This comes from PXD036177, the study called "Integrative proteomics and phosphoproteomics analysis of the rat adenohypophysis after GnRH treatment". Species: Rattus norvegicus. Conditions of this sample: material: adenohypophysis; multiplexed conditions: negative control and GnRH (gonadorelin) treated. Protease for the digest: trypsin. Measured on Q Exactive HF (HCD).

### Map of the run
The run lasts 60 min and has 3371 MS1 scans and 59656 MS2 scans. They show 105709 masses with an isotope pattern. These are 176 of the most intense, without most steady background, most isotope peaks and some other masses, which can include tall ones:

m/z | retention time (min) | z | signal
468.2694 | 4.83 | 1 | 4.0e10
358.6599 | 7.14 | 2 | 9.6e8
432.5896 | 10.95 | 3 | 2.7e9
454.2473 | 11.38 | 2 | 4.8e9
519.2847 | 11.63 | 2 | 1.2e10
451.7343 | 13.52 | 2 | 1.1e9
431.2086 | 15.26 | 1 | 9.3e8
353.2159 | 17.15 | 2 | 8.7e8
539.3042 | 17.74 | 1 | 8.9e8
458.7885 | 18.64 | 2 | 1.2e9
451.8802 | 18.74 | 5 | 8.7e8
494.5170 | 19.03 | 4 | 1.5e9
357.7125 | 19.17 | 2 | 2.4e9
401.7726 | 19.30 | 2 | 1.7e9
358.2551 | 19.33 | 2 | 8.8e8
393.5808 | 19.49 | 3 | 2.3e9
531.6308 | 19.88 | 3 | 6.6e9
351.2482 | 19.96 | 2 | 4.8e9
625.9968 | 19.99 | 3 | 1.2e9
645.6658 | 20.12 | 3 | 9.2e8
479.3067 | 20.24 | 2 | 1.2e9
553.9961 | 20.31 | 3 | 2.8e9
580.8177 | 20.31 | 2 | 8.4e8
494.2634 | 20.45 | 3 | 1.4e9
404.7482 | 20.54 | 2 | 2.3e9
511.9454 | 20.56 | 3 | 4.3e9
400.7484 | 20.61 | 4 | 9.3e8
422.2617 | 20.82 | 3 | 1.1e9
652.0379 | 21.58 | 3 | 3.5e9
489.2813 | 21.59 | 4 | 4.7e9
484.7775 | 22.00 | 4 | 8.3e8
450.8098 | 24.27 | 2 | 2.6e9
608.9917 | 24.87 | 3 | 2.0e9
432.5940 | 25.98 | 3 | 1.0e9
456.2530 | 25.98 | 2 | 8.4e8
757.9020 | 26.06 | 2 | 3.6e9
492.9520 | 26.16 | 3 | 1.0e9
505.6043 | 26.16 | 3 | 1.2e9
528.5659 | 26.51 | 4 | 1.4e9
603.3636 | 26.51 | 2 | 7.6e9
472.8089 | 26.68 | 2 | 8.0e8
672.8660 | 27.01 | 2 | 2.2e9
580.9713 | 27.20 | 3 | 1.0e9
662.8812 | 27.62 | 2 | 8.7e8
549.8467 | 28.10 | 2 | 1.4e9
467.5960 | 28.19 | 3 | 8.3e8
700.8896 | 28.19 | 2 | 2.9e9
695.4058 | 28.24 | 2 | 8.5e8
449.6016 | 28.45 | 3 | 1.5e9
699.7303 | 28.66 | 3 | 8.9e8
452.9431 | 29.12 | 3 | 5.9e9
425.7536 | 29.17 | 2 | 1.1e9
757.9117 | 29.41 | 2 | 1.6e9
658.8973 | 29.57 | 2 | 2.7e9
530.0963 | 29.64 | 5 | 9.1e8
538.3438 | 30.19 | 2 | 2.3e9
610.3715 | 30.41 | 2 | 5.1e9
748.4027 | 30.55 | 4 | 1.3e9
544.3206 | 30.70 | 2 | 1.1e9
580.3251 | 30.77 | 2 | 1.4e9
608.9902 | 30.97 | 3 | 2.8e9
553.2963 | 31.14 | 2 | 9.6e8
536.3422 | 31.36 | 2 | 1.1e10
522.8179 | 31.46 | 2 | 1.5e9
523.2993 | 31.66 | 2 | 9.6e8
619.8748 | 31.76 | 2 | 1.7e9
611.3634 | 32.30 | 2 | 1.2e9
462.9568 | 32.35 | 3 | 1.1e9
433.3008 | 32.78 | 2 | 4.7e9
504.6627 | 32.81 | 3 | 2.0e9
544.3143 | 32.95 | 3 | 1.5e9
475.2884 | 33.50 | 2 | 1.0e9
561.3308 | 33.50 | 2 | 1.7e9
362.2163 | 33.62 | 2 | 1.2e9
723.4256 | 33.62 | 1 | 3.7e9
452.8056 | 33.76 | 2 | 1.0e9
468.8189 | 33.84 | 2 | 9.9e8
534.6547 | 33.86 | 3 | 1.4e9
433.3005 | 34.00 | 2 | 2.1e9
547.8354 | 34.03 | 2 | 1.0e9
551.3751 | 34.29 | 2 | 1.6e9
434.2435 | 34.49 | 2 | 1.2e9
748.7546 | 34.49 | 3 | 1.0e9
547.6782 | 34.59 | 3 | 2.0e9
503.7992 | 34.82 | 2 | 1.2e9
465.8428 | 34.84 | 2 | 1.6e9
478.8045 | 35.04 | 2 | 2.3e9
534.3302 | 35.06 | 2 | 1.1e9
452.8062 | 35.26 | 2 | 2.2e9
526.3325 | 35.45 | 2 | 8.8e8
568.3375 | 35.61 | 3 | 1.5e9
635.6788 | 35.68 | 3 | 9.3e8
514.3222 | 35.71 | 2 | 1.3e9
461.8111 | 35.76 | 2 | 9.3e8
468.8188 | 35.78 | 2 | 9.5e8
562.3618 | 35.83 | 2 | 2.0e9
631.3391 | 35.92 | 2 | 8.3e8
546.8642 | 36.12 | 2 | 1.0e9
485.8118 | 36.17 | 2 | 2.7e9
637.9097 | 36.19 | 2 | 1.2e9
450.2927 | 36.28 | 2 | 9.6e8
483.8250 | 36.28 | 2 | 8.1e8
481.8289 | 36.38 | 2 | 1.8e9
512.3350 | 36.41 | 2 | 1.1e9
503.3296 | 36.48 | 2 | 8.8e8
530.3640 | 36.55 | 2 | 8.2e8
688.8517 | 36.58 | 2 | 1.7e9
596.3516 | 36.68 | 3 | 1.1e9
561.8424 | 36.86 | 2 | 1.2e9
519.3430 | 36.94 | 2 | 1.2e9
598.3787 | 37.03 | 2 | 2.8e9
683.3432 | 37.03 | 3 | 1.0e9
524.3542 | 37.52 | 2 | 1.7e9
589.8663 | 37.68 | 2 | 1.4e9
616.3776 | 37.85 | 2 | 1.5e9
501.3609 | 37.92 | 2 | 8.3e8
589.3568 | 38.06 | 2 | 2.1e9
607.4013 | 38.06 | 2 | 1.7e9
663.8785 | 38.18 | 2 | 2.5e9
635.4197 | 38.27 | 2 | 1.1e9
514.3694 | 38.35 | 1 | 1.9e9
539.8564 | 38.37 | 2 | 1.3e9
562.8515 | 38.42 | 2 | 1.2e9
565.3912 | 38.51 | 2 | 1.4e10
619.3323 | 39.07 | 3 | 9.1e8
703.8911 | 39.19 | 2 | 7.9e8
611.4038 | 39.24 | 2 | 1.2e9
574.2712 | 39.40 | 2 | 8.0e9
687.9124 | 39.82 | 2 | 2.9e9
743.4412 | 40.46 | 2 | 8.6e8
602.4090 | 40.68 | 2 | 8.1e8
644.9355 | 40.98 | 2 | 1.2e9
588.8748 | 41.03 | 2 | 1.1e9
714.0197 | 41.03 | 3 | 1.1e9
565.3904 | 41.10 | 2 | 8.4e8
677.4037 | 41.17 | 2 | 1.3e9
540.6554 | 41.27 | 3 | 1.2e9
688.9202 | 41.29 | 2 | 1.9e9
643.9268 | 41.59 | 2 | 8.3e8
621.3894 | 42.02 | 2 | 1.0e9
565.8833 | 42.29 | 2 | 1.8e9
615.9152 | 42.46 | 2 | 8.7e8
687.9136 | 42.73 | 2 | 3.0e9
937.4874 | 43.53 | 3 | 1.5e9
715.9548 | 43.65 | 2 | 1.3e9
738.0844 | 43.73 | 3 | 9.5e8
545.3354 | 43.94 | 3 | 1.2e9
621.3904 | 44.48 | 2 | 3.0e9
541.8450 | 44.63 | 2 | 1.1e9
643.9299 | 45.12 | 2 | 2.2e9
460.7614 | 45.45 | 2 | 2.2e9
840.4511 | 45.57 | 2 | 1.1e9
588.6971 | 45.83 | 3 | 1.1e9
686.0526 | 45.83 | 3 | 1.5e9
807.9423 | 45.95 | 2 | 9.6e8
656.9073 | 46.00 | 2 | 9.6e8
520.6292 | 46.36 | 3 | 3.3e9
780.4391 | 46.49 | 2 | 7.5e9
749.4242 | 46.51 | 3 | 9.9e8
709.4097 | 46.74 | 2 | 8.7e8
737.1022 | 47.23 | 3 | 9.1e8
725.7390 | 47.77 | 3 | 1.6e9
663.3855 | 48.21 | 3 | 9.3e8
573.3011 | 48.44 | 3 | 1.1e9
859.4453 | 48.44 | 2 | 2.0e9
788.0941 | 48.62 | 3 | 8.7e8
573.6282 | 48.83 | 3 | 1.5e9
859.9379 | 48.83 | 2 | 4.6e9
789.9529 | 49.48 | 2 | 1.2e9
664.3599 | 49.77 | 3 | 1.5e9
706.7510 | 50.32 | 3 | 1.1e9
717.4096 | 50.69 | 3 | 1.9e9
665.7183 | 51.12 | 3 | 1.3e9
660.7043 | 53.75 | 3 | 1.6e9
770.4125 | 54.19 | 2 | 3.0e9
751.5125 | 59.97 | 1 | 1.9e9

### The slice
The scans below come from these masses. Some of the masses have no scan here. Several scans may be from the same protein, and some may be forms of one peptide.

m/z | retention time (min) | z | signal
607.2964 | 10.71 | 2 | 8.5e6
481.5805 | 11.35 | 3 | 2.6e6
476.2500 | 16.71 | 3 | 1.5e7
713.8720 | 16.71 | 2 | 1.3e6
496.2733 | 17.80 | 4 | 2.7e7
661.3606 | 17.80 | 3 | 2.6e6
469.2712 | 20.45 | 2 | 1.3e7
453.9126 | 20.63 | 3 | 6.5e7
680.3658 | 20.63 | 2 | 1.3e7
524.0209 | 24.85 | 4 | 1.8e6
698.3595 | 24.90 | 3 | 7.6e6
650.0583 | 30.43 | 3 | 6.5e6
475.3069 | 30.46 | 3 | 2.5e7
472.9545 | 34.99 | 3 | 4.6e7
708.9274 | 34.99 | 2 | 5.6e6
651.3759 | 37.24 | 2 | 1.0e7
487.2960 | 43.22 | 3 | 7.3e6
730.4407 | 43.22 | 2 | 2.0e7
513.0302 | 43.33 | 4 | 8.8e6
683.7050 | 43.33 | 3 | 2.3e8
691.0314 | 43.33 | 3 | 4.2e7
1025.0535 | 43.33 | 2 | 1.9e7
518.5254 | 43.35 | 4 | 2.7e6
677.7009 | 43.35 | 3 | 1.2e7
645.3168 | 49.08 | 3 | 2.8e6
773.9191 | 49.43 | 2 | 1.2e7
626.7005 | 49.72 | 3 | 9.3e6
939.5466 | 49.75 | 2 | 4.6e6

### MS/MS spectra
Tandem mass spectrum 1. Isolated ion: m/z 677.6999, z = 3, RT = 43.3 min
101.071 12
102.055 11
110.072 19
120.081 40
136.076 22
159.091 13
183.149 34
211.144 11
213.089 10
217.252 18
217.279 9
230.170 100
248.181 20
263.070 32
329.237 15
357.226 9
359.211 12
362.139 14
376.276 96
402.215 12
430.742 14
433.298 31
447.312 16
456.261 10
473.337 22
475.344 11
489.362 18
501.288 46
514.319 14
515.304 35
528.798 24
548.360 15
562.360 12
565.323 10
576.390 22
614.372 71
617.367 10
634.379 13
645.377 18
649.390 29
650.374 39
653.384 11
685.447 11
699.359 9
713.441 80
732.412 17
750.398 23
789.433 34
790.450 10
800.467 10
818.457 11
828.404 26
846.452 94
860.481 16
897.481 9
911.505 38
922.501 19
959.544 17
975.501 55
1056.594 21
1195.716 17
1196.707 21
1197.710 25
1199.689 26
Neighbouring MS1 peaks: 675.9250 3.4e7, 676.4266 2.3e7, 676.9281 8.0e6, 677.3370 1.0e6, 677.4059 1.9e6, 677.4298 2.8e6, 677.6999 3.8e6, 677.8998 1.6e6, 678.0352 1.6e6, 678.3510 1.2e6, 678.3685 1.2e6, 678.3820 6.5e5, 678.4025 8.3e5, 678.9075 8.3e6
Proposed peptides:
* (+229.16)-GVDIVM(+15.99)DPLGGSD(-18.01)TAK(+229.16)	moderate
* (+229.16)-GVDIVM(+15.99)DPLGGS(-18.01)DTAK(+229.16)	very weak
From: Synaptic vesicle membrane protein VAT-1 homolog (Vat1, Q3MIE4)
Annotated peaks for the leading candidate: 230.170: whole tag, 362.139: internal-VM(+15.99)D, 376.276: y1+, 447.312: y2+, 501.288: b3+, 528.798: y9++, 548.360: y3+, 614.372: b4+, 645.377: y4+, 685.447: a5+, 713.441: b5+, 732.412: y5+, 789.433: y6+, 846.452: y7+, 860.481: b6+, 911.505: b7-CH4SO+, 959.544: y8+, 975.501: b7+, 1056.594: y9+

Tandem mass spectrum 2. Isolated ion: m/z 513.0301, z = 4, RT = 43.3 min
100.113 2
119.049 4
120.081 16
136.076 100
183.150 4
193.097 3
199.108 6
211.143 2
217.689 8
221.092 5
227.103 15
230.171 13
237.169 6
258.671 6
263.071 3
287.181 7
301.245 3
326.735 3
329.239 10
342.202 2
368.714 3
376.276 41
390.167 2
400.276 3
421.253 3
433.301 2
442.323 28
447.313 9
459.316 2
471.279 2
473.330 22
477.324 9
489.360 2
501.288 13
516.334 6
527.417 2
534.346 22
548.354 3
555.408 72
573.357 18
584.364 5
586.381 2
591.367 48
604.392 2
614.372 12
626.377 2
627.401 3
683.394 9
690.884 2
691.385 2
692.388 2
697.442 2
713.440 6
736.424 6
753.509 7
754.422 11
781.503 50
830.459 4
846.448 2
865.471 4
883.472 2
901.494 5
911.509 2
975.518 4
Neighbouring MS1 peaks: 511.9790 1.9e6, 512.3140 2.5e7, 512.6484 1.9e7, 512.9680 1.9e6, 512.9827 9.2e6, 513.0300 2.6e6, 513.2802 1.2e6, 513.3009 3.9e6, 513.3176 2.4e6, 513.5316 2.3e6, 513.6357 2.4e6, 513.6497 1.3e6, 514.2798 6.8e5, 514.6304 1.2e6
Proposed peptides:
* (+229.16)-GVDIVM(+15.99)DPLGGSDTAK(+229.16)	strong
From: Synaptic vesicle membrane protein VAT-1 homolog (Vat1, Q3MIE4)
Annotated peaks: 230.171: whole tag, 376.276: y1+, 447.313: y2+, 501.288: b3+, 614.372: b4+, 713.440: b5+, 846.448: y7-H2O+, 911.509: b7-CH4SO+

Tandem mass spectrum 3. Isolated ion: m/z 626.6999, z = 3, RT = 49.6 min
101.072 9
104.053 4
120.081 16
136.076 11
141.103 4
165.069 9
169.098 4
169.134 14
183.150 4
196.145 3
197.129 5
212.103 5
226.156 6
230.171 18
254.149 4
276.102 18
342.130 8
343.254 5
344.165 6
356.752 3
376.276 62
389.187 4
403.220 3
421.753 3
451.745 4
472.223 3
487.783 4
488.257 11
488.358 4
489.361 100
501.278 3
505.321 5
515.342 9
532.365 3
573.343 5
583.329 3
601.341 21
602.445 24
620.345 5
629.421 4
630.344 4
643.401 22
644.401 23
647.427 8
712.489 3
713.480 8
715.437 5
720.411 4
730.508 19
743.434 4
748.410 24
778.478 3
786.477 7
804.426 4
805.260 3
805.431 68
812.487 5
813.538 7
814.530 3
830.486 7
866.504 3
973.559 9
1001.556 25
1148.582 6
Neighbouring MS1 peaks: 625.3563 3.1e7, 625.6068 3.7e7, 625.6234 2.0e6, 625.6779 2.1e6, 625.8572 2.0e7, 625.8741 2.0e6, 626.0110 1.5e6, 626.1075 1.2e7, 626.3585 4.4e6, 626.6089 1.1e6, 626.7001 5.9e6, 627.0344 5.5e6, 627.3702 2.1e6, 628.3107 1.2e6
Proposed peptides:
* (+229.16)-EEIFGPVM(+15.99)QILK(+229.16)	very strong
From: Aldehyde dehydrogenase, mitochondrial (Aldh2, P11884)
Annotated peaks: 101.072: imm(Q), 104.053: imm(M), 120.081: imm(F), 169.134: internal-PV-CO, 197.129: internal-PV, 230.171: whole tag, 254.149: internal-GPV, 276.102: internal-M(+15.99)Q, 344.165: internal-PVM(+15.99), 376.276: y1+, 389.187: internal-M(+15.99)QI, 472.223: internal-PVM(+15.99)Q, 488.257: b2+, 489.361: y2+, 573.343: a3+, 583.329: b3-H2O+, 601.341: b3+, 602.445: y3+, 712.489: y4-H2O+, 713.480: y4-NH3+, 720.411: a4+, 730.508: y4+, 748.410: b4+, 805.431: b5+, 813.538: y5-CH4SO+, 973.559: a7+, 1001.556: b7+, 1148.582: b8+

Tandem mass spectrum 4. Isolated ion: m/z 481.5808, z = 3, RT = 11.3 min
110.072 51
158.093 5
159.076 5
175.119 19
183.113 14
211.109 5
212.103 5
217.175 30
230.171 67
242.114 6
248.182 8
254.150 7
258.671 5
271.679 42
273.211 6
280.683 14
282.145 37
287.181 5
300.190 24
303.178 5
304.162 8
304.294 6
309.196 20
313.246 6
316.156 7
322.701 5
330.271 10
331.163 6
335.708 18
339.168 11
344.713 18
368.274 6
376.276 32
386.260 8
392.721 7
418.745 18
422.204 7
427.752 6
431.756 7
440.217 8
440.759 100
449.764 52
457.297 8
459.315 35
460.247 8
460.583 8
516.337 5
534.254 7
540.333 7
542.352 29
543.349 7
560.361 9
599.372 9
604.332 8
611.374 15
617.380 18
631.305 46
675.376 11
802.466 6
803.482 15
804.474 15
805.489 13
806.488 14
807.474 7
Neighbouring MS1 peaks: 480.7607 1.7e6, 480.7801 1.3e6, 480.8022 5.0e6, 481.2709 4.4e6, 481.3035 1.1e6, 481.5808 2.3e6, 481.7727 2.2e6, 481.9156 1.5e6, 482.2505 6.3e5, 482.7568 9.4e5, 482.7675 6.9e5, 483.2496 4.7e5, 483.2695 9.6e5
Proposed peptides:
* (+229.16)-NIM(+15.99)AHPTEER	very strong
From: A-kinase anchor protein SPHKAP (Sphkap, P0C6C0)
Annotated peaks: 110.072: imm(H), 158.093: y1-NH3+, 175.119: y1+, 230.171: whole tag, 304.162: y2+, 316.156: y5++, 457.297: b2+, 460.247: prec-CH4SO+++, 460.583: prec-CH4SO+++ 13C, 534.254: y4+, 540.333: b3-CH4SO+, 604.332: b3+, 611.374: b4-CH4SO+, 631.305: y5+, 675.376: b4+

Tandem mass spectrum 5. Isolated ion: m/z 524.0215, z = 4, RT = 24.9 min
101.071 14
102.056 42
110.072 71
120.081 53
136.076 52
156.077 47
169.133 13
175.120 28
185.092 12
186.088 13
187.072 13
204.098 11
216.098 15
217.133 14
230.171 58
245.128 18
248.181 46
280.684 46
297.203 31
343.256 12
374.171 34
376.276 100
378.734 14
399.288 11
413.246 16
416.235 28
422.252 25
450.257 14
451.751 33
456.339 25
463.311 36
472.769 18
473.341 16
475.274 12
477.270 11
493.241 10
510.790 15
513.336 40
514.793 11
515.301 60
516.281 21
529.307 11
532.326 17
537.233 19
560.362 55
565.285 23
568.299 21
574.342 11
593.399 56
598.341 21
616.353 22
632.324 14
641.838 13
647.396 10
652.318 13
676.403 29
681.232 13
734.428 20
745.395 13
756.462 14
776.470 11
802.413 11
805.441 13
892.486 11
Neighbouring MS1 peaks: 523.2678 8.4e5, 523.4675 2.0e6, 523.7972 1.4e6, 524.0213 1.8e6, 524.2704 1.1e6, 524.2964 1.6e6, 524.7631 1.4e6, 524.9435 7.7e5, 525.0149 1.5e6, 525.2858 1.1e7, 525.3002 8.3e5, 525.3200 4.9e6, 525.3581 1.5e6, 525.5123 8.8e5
Proposed peptides:
* (+229.16)-DAVTEGNC(+57.02)SPVSSPSK(+229.16)	very strong
From: A-kinase anchor protein SPHKAP (Sphkap, P0C6C0)
Annotated peaks: 102.056: imm(E), 230.171: whole tag, 280.684: y3++, 376.276: y1+, 416.235: b2+, 463.311: y2+, 515.301: b3+, 560.362: y3+, 598.341: b4-H2O+, 616.353: b4+, 647.396: y4+, 734.428: y5+, 745.395: b5+, 802.413: b6+

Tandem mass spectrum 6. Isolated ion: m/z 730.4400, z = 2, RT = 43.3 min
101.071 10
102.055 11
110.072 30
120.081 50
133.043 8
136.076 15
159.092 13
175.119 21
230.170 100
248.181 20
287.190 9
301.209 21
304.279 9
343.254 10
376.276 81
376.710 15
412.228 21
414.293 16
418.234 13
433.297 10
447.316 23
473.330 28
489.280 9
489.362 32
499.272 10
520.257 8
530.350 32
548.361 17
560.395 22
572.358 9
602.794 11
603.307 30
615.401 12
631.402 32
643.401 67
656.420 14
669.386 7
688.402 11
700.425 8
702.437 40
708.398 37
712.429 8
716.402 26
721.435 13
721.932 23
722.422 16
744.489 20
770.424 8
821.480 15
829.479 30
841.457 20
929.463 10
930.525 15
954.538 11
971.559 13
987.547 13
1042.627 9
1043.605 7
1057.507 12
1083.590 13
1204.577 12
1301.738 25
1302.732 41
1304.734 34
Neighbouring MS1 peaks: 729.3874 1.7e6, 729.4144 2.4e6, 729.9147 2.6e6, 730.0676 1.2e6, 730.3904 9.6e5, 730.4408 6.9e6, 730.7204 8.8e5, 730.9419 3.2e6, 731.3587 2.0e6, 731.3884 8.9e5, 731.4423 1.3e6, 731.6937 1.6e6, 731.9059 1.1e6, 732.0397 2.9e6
Proposed peptides:
* (+229.16)-GMANLLTGPK(+229.16)	very strong
From: Synaptic vesicle membrane protein VAT-1 homolog (Vat1, Q3MIE4)
Annotated peaks: 230.170: whole tag, 287.190: b1+, 376.276: y1+, 418.234: b2+, 473.330: y2+, 530.350: y3+, 603.307: b4+, 631.402: y4+, 688.402: a5+, 716.402: b5+, 721.435: prec-H2O++, 721.932: prec-NH3++, 744.489: y5+, 829.479: b6+, 930.525: b7+, 987.547: b8+, 1042.627: y8+

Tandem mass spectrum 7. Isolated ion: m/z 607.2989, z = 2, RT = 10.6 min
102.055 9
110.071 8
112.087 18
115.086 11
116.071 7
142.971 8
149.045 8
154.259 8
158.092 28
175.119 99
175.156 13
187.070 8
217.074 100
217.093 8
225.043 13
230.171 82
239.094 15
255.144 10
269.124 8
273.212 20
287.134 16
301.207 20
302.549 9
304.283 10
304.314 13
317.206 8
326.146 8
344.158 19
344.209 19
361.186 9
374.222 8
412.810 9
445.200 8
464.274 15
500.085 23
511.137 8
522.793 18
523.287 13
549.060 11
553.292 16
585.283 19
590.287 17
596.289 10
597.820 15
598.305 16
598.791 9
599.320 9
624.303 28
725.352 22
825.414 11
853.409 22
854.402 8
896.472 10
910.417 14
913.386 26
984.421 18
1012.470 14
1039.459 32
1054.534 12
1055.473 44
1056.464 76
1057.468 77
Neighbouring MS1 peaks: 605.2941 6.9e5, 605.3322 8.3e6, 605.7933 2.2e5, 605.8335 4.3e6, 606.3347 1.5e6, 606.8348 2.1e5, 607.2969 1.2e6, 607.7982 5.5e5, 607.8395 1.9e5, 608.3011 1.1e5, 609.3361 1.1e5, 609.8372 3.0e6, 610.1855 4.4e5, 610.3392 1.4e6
Proposed peptides:
* (+229.16)-AYC(+57.02)TQGER	very strong
From: GDH/6PGL endoplasmic bifunctional protein (H6pd, A6IUC4)
Annotated peaks: 102.055: imm(E), 112.087: imm(R-NH3), 158.092: y1-NH3+, 175.119: y1+, 230.171: whole tag, 273.212: a1+, 287.134: y2-NH3+, 301.207: b1+, 344.158: y3-NH3+, 361.186: y3+, 464.274: b2+, 590.287: y5+, 598.791: prec-NH3++, 624.303: b3+, 725.352: b4+, 825.414: a5+, 853.409: b5+, 910.417: b6+, 913.386: y7+, 1039.459: b7+

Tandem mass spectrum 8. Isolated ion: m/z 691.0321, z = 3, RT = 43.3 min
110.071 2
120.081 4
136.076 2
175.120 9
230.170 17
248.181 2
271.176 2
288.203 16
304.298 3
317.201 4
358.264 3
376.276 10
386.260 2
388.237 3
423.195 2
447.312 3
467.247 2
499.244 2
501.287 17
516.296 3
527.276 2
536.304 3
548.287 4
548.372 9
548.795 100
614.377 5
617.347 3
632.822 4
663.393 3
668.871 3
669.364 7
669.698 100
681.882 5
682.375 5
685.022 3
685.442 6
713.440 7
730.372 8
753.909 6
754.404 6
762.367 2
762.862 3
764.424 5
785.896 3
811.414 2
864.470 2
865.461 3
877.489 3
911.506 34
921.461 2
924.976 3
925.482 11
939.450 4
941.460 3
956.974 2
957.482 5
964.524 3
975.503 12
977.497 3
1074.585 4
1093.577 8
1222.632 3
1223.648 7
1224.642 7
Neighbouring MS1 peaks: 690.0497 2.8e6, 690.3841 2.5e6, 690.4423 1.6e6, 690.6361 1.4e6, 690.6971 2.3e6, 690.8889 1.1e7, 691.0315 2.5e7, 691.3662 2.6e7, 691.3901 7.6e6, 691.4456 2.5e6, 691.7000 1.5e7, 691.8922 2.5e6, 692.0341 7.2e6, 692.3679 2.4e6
Proposed peptides:
* (+229.16)-GVDIVM(+15.99)DPLGGSDTAK(+229.16) with a sodium ion in place of a proton (+21.982 Da); the site is not settled	weak
From: Synaptic vesicle membrane protein VAT-1 homolog (Vat1, Q3MIE4), if the peptide is right
Annotated peaks: 230.170: whole tag, 358.264: a2+, 376.276: y1+, 386.260: b2+, 447.312: y2+, 501.287: b3+, 614.377: b4+, 663.393: y4+, 669.698: prec-CH4SO+++, 685.022: prec-H2O+++, 685.442: a5+, 713.440: b5+, 785.896: y13++, 864.470: y7+, 1074.585: y9+

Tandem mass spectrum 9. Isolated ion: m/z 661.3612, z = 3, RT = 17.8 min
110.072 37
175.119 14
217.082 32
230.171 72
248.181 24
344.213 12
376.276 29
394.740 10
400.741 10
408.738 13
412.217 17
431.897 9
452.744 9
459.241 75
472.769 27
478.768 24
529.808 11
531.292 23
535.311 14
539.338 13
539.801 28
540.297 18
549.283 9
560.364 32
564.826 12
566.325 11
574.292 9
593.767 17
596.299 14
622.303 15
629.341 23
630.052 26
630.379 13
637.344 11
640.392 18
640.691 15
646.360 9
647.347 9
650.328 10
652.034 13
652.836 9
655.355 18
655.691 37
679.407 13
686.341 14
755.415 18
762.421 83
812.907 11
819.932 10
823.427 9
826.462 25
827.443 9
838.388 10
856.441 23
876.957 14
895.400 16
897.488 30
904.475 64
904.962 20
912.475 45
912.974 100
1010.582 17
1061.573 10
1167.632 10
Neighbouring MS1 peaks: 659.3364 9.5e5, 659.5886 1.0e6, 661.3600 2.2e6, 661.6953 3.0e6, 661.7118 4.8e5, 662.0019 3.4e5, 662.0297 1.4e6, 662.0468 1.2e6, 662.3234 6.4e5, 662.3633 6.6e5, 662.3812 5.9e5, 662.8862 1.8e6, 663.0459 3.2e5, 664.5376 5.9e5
Proposed peptides:
* (+229.16)-NDHLNVRPSC(+57.02)PSK(+229.16)	very strong
From: A-kinase anchor protein SPHKAP (Sphkap, P0C6C0)
Annotated peaks: 110.072: imm(H), 230.171: whole tag, 344.213: b1+, 376.276: y1+, 412.217: b5++, 452.744: y6++, 459.241: b2+, 531.292: b7-NH3++, 539.801: b7++, 560.364: y3+, 596.299: b3+, 637.344: y9++, 655.355: prec-H2O+++, 655.691: prec-H2O+++ 13C, 762.421: y11++, 819.932: y12++, 823.427: b5+, 904.475: y6+, 1061.573: b7-NH3+

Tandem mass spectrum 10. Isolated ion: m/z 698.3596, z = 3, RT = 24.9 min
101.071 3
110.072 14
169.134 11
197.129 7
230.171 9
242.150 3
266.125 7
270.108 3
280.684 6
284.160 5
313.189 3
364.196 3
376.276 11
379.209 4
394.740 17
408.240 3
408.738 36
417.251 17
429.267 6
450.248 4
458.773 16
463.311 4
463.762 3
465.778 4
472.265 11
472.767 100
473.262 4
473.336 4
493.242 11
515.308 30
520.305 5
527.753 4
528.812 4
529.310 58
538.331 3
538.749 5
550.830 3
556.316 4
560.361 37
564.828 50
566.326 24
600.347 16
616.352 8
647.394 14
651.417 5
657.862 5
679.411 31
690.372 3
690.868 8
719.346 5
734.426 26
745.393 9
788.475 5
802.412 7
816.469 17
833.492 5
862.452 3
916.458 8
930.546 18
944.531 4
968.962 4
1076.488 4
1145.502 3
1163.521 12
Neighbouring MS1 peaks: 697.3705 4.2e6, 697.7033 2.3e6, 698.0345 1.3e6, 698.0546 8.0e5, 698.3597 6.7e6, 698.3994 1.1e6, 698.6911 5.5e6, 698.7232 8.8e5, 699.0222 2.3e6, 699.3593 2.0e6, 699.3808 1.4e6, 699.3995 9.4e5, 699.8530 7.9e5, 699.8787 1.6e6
Same neutral mass as scan 5, at another charge and at about the same time. The peaks in common include scan 5's b5+, b6+, y1+, y2+, y3+, y3++, y4+ and y5+.
Proposed peptides:
* (+229.16)-DAVTEGNC(+57.02)SPVSSPSK(+229.16)	very strong
From: A-kinase anchor protein SPHKAP (Sphkap, P0C6C0)
Annotated peaks: 230.171: whole tag, 280.684: y3++, 284.160: internal-SPV, 376.276: y1+, 408.738: y6-NH3++, 417.251: y6++, 463.311: y2+, 465.778: y7++, 515.308: b3+, 560.361: y3+, 616.352: b4+, 647.394: y4+, 734.426: y5+, 745.393: b5+, 802.412: b6+, 816.469: y6-NH3+, 833.492: y6+, 916.458: b7+, 930.546: y7+, 1076.488: b8+, 1145.502: b9-H2O+, 1163.521: b9+

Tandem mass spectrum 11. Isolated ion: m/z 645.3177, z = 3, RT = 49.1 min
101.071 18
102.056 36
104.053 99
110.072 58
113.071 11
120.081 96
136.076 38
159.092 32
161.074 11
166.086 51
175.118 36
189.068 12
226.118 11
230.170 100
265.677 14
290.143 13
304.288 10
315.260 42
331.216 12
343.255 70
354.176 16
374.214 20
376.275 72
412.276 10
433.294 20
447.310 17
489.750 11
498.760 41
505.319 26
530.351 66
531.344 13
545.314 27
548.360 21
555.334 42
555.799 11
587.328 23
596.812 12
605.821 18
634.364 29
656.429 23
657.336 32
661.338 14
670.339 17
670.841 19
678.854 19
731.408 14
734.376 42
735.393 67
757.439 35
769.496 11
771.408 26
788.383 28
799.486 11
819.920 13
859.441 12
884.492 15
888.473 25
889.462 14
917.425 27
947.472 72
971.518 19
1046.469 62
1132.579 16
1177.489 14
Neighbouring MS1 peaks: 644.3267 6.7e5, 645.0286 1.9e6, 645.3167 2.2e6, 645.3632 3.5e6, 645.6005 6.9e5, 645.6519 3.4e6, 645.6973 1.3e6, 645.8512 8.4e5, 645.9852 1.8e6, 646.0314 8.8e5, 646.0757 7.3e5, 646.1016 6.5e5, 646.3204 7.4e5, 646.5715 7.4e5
Proposed peptides:
* (+229.16)-YTYMEEMLGNVAGAR	very strong
From: Crooked neck-like protein 1 (Crnkl1, P63155)
Annotated peaks: 102.056: imm(E), 104.053: imm(M), 136.076: imm(Y), 175.118: y1+, 230.170: whole tag, 374.214: y4+, 587.328: y6+, 657.336: b3+, 757.439: y8+, 788.383: b4+, 888.473: y9+, 917.425: b5+, 1046.469: b6+, 1177.489: b7+

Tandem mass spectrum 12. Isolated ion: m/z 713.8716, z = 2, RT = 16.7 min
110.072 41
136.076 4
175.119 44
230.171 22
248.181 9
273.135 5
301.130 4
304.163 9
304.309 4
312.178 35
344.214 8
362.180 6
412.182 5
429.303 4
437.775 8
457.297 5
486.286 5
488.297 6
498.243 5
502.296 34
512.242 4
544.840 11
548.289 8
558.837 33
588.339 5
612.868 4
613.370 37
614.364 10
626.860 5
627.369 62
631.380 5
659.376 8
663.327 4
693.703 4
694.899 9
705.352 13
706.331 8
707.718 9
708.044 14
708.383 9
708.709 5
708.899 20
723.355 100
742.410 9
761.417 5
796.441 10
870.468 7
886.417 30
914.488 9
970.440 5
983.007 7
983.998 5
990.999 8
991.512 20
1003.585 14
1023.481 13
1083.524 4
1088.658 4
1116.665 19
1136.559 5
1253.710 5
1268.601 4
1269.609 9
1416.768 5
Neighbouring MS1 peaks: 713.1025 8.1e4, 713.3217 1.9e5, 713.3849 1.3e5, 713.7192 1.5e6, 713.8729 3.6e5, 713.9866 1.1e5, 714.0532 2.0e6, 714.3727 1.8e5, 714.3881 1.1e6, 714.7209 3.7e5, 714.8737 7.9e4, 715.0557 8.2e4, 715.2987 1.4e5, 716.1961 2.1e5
Compared with scan 4, this peptide measures about 15.99 Da lighter. The peaks in common include that scan's b2+, y1+ and y2+. Shifted by that mass: scan 4's b3+ to 588.339, b4+ to 659.376.
Proposed peptides:
* (+229.16)-NIMAHPTEER	very strong
From: A-kinase anchor protein SPHKAP (Sphkap, P0C6C0)
Annotated peaks: 110.072: imm(H), 175.119: y1+, 230.171: whole tag, 304.163: y2+, 344.214: b1+, 429.303: a2+, 457.297: b2+, 588.339: b3+, 631.380: a4+, 659.376: b4+, 705.352: prec-NH3++, 796.441: b5+, 970.440: y8+, 1083.524: y9+

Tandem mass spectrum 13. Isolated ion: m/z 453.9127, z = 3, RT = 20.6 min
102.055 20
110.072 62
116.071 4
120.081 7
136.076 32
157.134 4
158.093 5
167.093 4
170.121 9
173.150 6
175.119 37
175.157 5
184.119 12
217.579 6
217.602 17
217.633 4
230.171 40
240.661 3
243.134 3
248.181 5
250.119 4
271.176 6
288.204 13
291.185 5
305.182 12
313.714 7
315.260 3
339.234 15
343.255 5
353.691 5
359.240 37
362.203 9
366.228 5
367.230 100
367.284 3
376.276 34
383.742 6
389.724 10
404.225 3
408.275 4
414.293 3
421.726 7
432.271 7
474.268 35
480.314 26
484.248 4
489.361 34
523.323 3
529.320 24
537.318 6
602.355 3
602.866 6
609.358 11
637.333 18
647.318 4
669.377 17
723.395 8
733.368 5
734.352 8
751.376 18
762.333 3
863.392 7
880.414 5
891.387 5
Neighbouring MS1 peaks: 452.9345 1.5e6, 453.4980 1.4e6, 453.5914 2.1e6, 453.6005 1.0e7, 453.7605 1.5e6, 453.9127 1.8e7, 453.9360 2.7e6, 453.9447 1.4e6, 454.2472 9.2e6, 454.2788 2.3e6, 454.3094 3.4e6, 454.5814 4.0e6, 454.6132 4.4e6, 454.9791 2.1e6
Proposed peptides:
* (+229.16)-HLENYDAIR	very strong
From: Ubiquitin carboxyl-terminal hydrolase isozyme L3 (Uchl3, Q91Y78)
Annotated peaks: 102.055: imm(E), 110.072: imm(H), 136.076: imm(Y), 158.093: y1-NH3+, 175.119: y1+, 184.119: b1++, 230.171: whole tag, 240.661: b2++, 243.134: internal-LE, 271.176: y2-NH3+, 288.204: y2+, 305.182: b3++, 339.234: a1+, 353.691: b4-NH3++, 359.240: y3+, 362.203: b4++, 367.230: b1+, 474.268: y4+, 480.314: b2+, 609.358: b3+, 637.333: y5+, 723.395: b4+, 733.368: y6-H2O+, 734.352: y6-NH3+, 751.376: y6+, 863.392: y7-NH3+, 880.414: y7+

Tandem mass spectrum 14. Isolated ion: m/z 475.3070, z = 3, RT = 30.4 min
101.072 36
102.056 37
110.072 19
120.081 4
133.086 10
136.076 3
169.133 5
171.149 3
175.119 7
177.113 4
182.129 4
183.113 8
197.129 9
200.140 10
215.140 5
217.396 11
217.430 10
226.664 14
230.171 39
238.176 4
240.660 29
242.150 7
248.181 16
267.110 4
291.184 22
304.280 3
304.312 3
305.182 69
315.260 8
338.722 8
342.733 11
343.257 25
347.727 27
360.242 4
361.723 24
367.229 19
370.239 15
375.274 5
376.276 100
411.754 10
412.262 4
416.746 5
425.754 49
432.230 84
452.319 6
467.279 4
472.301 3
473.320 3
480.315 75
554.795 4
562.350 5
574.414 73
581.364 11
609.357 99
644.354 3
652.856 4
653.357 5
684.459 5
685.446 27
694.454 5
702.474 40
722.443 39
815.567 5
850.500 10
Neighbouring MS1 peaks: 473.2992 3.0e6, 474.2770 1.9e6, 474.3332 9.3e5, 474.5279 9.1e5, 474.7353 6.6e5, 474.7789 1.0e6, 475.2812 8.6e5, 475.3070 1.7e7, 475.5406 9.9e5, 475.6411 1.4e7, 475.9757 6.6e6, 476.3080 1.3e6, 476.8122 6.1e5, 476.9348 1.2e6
Proposed peptides:
* (+229.16)-IHEIQVVK(+229.16)	very strong
From: Large ribosomal subunit protein bL19m (Mrpl19, A6IAH2)
Annotated peaks: 101.072: imm(Q), 102.056: imm(E), 110.072: imm(H), 230.171: whole tag, 238.176: y2++, 240.660: b2++, 242.150: internal-IQ, 267.110: internal-HE, 305.182: b3++, 315.260: a1+, 343.257: b1+, 361.723: b4++, 376.276: y1+, 416.746: b5-H2O++, 425.754: b5++, 452.319: a2+, 480.315: b2+, 574.414: y3+, 581.364: a3+, 609.357: b3+, 684.459: y4-H2O+, 685.446: y4-NH3+, 702.474: y4+, 722.443: b4+, 850.500: b5+

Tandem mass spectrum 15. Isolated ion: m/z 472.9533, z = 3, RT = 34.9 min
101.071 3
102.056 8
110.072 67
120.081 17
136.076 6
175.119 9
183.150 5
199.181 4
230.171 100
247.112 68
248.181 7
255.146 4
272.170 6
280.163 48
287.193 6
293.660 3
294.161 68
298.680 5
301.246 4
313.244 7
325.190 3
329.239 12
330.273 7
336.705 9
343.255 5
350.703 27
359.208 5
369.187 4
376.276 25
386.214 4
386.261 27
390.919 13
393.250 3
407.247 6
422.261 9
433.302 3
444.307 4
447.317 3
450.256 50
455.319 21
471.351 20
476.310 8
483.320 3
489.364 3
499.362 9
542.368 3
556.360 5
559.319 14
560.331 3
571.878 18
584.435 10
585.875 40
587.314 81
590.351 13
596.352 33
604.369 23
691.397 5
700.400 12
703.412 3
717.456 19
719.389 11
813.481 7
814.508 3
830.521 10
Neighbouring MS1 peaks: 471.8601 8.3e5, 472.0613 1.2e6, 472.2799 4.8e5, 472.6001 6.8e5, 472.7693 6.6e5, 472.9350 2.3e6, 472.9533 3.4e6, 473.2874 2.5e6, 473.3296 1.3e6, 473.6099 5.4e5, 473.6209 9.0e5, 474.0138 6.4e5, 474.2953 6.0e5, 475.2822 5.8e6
Proposed peptides:
* (+229.16)-GYHLLK(+229.16)PM	very strong
From: Synaptic vesicle membrane protein VAT-1 homolog (Vat1, Q3MIE4)
Annotated peaks: 110.072: imm(H), 136.076: imm(Y), 230.171: whole tag, 247.112: y2+, 287.193: b1+, 294.161: b3++, 350.703: b4++, 407.247: b5++, 422.261: a2+, 450.256: b2+, 455.319: internal-K(+229.16)P, 471.351: internal-LK(+229.16), 559.319: a3+, 584.435: internal-LLK(+229.16), 585.875: b6++, 587.314: b3+, 604.369: y3+, 700.400: b4+, 717.456: y4+, 813.481: b5+

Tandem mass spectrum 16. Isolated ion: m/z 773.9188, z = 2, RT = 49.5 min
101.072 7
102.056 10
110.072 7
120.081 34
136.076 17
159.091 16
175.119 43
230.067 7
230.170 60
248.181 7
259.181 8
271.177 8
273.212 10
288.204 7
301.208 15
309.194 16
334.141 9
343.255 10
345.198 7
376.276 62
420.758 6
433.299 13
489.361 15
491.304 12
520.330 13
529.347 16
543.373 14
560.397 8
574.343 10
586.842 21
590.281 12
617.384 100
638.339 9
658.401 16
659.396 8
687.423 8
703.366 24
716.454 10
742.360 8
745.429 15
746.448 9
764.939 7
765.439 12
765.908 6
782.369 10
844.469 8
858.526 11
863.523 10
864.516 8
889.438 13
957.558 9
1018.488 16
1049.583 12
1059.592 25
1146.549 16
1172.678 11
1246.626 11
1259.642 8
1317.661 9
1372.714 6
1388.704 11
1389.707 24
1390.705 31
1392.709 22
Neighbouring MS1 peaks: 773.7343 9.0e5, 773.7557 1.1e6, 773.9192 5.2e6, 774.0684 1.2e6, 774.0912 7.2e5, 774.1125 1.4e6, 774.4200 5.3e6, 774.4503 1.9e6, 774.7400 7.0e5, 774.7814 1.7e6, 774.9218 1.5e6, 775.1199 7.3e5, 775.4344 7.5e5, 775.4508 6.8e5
Proposed peptides:
* (+229.16)-AC(+57.02)ELWEQILR	very strong
From: Tetratricopeptide repeat protein 38 (Ttc38, D4ACL2)
Annotated peaks: 101.072: imm(Q), 102.056: imm(E), 159.091: imm(W), 175.119: y1+, 230.170: whole tag, 271.177: y2-NH3+, 273.212: a1+, 288.204: y2+, 301.208: b1+, 529.347: y4+, 590.281: b3+, 703.366: b4+, 844.469: y6+, 889.438: b5+, 957.558: y7+, 1018.488: b6+, 1146.549: b7+, 1246.626: y9+, 1259.642: b8+, 1372.714: b9+

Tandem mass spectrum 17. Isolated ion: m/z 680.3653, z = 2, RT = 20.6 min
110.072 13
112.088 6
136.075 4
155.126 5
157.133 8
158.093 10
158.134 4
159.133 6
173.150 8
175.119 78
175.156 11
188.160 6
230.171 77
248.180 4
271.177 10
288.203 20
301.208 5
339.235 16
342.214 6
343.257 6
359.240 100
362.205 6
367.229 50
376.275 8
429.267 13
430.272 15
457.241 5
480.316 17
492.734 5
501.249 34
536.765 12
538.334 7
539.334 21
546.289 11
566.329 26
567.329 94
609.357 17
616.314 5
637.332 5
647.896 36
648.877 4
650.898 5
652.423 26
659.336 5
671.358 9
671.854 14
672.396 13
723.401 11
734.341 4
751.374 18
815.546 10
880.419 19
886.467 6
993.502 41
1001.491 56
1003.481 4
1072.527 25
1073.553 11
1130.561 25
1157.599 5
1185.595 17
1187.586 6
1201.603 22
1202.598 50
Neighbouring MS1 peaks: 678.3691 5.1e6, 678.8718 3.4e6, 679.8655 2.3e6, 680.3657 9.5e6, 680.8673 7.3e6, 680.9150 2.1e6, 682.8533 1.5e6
Same neutral mass as scan 13, in a different charge state and at about the same time. Recurring here: scan 13's b4+, b4++, y1+, y2+, y3+, y5+, y6+ and y7+.
Proposed peptides:
* (+229.16)-HLENYDAIR	very strong
From: Ubiquitin carboxyl-terminal hydrolase isozyme L3 (Uchl3, Q91Y78)
Annotated peaks: 110.072: imm(H), 112.088: imm(R-NH3), 136.075: imm(Y), 158.093: y1-NH3+, 175.119: y1+, 230.171: whole tag, 271.177: y2-NH3+, 288.203: y2+, 339.235: a1+, 342.214: y3-NH3+, 359.240: y3+, 362.205: b4++, 367.229: b1+, 457.241: y4-NH3+, 480.316: b2+, 492.734: b6-NH3++, 501.249: b6++, 536.765: b7++, 609.357: b3+, 637.332: y5+, 671.358: prec-H2O++, 671.854: prec-NH3++, 723.401: b4+, 734.341: y6-NH3+, 751.374: y6+, 880.419: y7+, 886.467: b5+, 993.502: y8+, 1001.491: b6+, 1072.527: b7+

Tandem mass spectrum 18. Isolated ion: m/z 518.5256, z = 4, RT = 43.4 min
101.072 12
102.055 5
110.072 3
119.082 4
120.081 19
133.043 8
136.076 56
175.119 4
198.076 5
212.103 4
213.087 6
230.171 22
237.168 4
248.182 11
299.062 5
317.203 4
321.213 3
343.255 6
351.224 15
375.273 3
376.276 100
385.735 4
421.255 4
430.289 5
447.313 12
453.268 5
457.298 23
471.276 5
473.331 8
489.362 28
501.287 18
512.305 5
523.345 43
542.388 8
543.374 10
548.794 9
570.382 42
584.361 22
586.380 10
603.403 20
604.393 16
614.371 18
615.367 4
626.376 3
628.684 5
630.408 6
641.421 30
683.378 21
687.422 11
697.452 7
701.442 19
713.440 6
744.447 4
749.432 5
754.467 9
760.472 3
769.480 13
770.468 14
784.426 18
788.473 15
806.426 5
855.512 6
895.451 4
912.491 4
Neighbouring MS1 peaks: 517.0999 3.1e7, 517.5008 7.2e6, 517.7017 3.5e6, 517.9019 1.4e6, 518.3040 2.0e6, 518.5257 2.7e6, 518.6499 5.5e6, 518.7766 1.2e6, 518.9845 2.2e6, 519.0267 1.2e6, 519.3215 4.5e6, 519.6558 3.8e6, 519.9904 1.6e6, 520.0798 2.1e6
Proposed peptides:
* (+229.16)-GVDIVM(+15.99)DPLGGSDTAK(+229.16) + a sodium ion in place of a proton (+21.982 Da) (site open)	weak
From: Synaptic vesicle membrane protein VAT-1 homolog (Vat1, Q3MIE4), if the peptide is right
Annotated peaks: 230.171: whole tag, 376.276: y1+, 430.289: y2-NH3+, 447.313: y2+, 501.287: b3+, 548.794: y9++, 586.380: a4+, 614.371: b4+, 713.440: b5+

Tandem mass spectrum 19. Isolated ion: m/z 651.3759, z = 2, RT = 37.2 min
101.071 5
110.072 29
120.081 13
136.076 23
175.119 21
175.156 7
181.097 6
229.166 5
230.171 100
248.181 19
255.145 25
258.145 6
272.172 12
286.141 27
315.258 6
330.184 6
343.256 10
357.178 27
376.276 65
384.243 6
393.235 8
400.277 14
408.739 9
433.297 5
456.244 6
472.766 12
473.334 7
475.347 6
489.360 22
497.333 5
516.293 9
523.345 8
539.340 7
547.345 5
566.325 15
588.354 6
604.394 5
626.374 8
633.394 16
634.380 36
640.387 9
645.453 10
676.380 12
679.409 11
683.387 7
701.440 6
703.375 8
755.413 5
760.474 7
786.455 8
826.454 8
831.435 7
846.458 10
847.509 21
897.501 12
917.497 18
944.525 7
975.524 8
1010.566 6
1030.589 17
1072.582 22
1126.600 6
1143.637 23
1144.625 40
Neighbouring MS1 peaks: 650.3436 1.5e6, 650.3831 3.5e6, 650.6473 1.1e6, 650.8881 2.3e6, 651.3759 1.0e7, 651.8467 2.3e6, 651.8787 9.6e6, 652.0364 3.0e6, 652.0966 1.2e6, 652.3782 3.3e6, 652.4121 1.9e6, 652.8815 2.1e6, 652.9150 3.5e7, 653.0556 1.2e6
Proposed peptides:
* (+229.16)-PGLEGYALPR	very strong
From: DNA replication licensing factor MCM5 (Mcm5, A0ABK0M285)
Annotated peaks: 136.076: imm(Y), 175.119: y1+, 230.171: whole tag, 255.145: y2-NH3+, 272.172: y2+, 330.184: y6-NH3++, 384.243: b2+, 497.333: b3+, 626.374: b4+, 676.380: y6+, 683.387: b5+, 846.458: b6+, 917.497: b7+, 975.524: y9+, 1030.589: b8+

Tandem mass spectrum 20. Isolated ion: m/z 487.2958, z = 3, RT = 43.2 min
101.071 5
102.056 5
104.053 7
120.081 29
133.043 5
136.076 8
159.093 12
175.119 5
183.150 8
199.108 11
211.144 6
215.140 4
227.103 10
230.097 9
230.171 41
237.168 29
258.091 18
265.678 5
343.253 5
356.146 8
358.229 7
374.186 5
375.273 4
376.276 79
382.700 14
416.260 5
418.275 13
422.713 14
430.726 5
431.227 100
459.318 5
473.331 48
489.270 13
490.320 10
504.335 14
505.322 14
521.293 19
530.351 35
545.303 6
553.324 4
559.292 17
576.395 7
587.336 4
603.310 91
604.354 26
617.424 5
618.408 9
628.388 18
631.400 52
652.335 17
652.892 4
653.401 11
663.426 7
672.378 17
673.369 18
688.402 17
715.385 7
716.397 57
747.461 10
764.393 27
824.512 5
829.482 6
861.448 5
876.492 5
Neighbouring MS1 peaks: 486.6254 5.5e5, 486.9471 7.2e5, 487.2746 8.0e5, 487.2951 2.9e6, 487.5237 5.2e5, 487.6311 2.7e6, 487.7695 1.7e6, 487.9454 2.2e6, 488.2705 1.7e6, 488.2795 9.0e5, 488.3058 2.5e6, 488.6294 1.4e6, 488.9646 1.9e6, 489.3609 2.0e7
Same neutral mass as scan 6, in a different charge state and at about the same time. Recurring here: scan 6's b4+, b5+, b6+, y1+, y2+, y3+ and y4+.
Proposed peptides:
* (+229.16)-GMANLLTGPK(+229.16)	very strong
From: Synaptic vesicle membrane protein VAT-1 homolog (Vat1, Q3MIE4)
Annotated peaks: 104.053: imm(M), 230.171: whole tag, 237.168: y2++, 265.678: y3++, 376.276: y1+, 473.331: y2+, 489.270: b3+, 530.351: y3+, 603.310: b4+, 631.400: y4+, 688.402: a5+, 716.397: b5+, 829.482: b6+

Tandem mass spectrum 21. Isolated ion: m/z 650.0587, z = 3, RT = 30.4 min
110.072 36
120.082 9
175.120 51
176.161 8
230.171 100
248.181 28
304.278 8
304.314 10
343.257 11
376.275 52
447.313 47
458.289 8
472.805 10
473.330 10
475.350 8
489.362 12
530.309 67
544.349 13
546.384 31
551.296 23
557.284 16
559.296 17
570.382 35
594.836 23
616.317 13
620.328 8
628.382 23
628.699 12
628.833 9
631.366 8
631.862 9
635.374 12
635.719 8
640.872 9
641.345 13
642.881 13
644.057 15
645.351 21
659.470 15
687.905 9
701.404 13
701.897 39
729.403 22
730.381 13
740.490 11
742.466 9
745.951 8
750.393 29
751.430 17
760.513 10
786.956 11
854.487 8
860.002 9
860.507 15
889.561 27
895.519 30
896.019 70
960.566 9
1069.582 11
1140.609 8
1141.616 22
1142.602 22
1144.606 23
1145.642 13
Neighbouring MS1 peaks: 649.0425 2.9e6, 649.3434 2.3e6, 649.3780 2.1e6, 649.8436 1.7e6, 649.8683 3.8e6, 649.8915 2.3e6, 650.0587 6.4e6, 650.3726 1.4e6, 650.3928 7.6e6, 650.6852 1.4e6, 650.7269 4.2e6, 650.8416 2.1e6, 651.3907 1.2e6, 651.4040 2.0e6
Proposed peptides:
* (+229.16)-VEK(+229.16)EDETLVAK(+229.16)	very strong
From: Selenoprotein O (Selenoo, B2GVA1)
Annotated peaks: 230.171: whole tag, 376.275: y1+, 447.313: y2+, 458.289: b2+, 530.309: b5++, 546.384: y3+, 594.836: b6++, 644.057: prec-H2O+++, 645.351: b7++, 659.470: y4+, 701.897: b8++, 745.951: y9++, 751.430: b9++, 760.513: y5+, 786.956: b10++, 889.561: y6+

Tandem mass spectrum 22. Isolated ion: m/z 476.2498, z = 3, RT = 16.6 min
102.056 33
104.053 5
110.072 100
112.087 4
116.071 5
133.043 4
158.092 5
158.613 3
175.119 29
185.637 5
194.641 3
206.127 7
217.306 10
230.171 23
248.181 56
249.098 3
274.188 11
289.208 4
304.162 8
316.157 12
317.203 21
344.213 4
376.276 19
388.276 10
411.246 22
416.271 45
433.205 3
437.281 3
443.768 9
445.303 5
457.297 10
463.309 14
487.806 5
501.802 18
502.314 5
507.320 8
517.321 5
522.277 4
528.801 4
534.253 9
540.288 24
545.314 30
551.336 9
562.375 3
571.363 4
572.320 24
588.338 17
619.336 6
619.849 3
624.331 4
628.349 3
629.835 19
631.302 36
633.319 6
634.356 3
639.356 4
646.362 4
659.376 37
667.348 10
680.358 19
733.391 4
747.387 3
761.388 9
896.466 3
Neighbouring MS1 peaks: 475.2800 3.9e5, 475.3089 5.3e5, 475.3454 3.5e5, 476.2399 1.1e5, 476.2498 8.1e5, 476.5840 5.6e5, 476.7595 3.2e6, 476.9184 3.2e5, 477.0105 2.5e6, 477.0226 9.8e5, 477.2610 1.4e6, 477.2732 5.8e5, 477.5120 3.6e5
Same neutral mass as scan 12, in a different charge state and at about the same time. Recurring here: that scan's b1+, b2+, b3+, b4+, y1+ and y2+.
Proposed peptides:
* (+229.16)-NIMAHPTEER	very strong
From: A-kinase anchor protein SPHKAP (Sphkap, P0C6C0)
Annotated peaks: 102.056: imm(E), 104.053: imm(M), 110.072: imm(H), 112.087: imm(R-NH3), 158.092: y1-NH3+, 175.119: y1+, 230.171: whole tag, 304.162: y2+, 316.157: y5++, 344.213: b1+, 433.205: y3+, 457.297: b2+, 534.253: y4+, 588.338: b3+, 631.302: y5+, 659.376: b4+

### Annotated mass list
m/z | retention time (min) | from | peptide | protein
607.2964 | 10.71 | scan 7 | (+229.16)-AYC(+57.02)TQGER | H6pd
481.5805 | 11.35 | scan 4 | (+229.16)-NIM(+15.99)AHPTEER | Sphkap
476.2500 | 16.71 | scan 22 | (+229.16)-NIMAHPTEER | Sphkap
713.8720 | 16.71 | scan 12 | (+229.16)-NIMAHPTEER | Sphkap
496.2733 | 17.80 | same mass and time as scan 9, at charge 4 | (+229.16)-NDHLNVRPSC(+57.02)PSK(+229.16) | Sphkap
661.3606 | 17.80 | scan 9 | (+229.16)-NDHLNVRPSC(+57.02)PSK(+229.16) | Sphkap
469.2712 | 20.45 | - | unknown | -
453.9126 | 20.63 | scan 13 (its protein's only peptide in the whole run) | (+229.16)-HLENYDAIR | Uchl3 (rests on one peptide)
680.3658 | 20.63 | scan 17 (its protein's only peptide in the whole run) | (+229.16)-HLENYDAIR | Uchl3 (rests on one peptide)
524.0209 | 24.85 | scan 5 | (+229.16)-DAVTEGNC(+57.02)SPVSSPSK(+229.16) | Sphkap
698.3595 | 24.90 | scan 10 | (+229.16)-DAVTEGNC(+57.02)SPVSSPSK(+229.16) | Sphkap
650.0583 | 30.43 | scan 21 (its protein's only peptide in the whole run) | (+229.16)-VEK(+229.16)EDETLVAK(+229.16) | Selenoo (rests on one peptide)
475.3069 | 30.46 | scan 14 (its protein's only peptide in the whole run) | (+229.16)-IHEIQVVK(+229.16) | Mrpl19 (rests on one peptide)
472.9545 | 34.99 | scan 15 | (+229.16)-GYHLLK(+229.16)PM | Vat1
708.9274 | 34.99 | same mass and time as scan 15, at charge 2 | (+229.16)-GYHLLK(+229.16)PM | Vat1
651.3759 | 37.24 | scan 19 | (+229.16)-PGLEGYALPR | Mcm5
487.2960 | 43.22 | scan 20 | (+229.16)-GMANLLTGPK(+229.16) | Vat1
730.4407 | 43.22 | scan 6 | (+229.16)-GMANLLTGPK(+229.16) | Vat1
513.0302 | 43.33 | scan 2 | (+229.16)-GVDIVM(+15.99)DPLGGSDTAK(+229.16) | Vat1
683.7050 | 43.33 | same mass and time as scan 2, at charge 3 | (+229.16)-GVDIVM(+15.99)DPLGGSDTAK(+229.16) | Vat1
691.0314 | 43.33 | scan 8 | (+229.16)-GVDIVM(+15.99)DPLGGSDTAK(+229.16) + a sodium ion in place of a proton (+21.982 Da) (site open) (only a guess) | Vat1, if the peptide is right
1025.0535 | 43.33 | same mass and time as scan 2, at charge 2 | (+229.16)-GVDIVM(+15.99)DPLGGSDTAK(+229.16) | Vat1
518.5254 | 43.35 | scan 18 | (+229.16)-GVDIVM(+15.99)DPLGGSDTAK(+229.16) and a sodium ion in place of a proton (+21.982 Da), position not fixed by the fragments (only a guess) | Vat1, if the peptide is right
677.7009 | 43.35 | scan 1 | (+229.16)-GVDIVM(+15.99)DPLGGSD(-18.01)TAK(+229.16) (site uncertain) | Vat1
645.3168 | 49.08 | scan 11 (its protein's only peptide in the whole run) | (+229.16)-YTYMEEMLGNVAGAR | Crnkl1 (rests on one peptide)
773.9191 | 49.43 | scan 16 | (+229.16)-AC(+57.02)ELWEQILR | Ttc38
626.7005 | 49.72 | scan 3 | (+229.16)-EEIFGPVM(+15.99)QILK(+229.16) | Aldh2
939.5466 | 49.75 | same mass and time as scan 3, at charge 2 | (+229.16)-EEIFGPVM(+15.99)QILK(+229.16) | Aldh2

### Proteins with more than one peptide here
- Scans 1, 2, 6, 15 and 20: 3 peptides of Synaptic vesicle membrane protein VAT-1 homolog (Vat1, Q3MIE4). These scans cover residues 267-290 and 297-306 of its 404 residues. Scans 8 and 18 may belong here too.
- Scans 4, 5, 9, 10, 12 and 22: 3 peptides of A-kinase anchor protein SPHKAP (Sphkap, P0C6C0). These scans cover residues 683-692, 1152-1164 and 1357-1372 of its 1683 residues.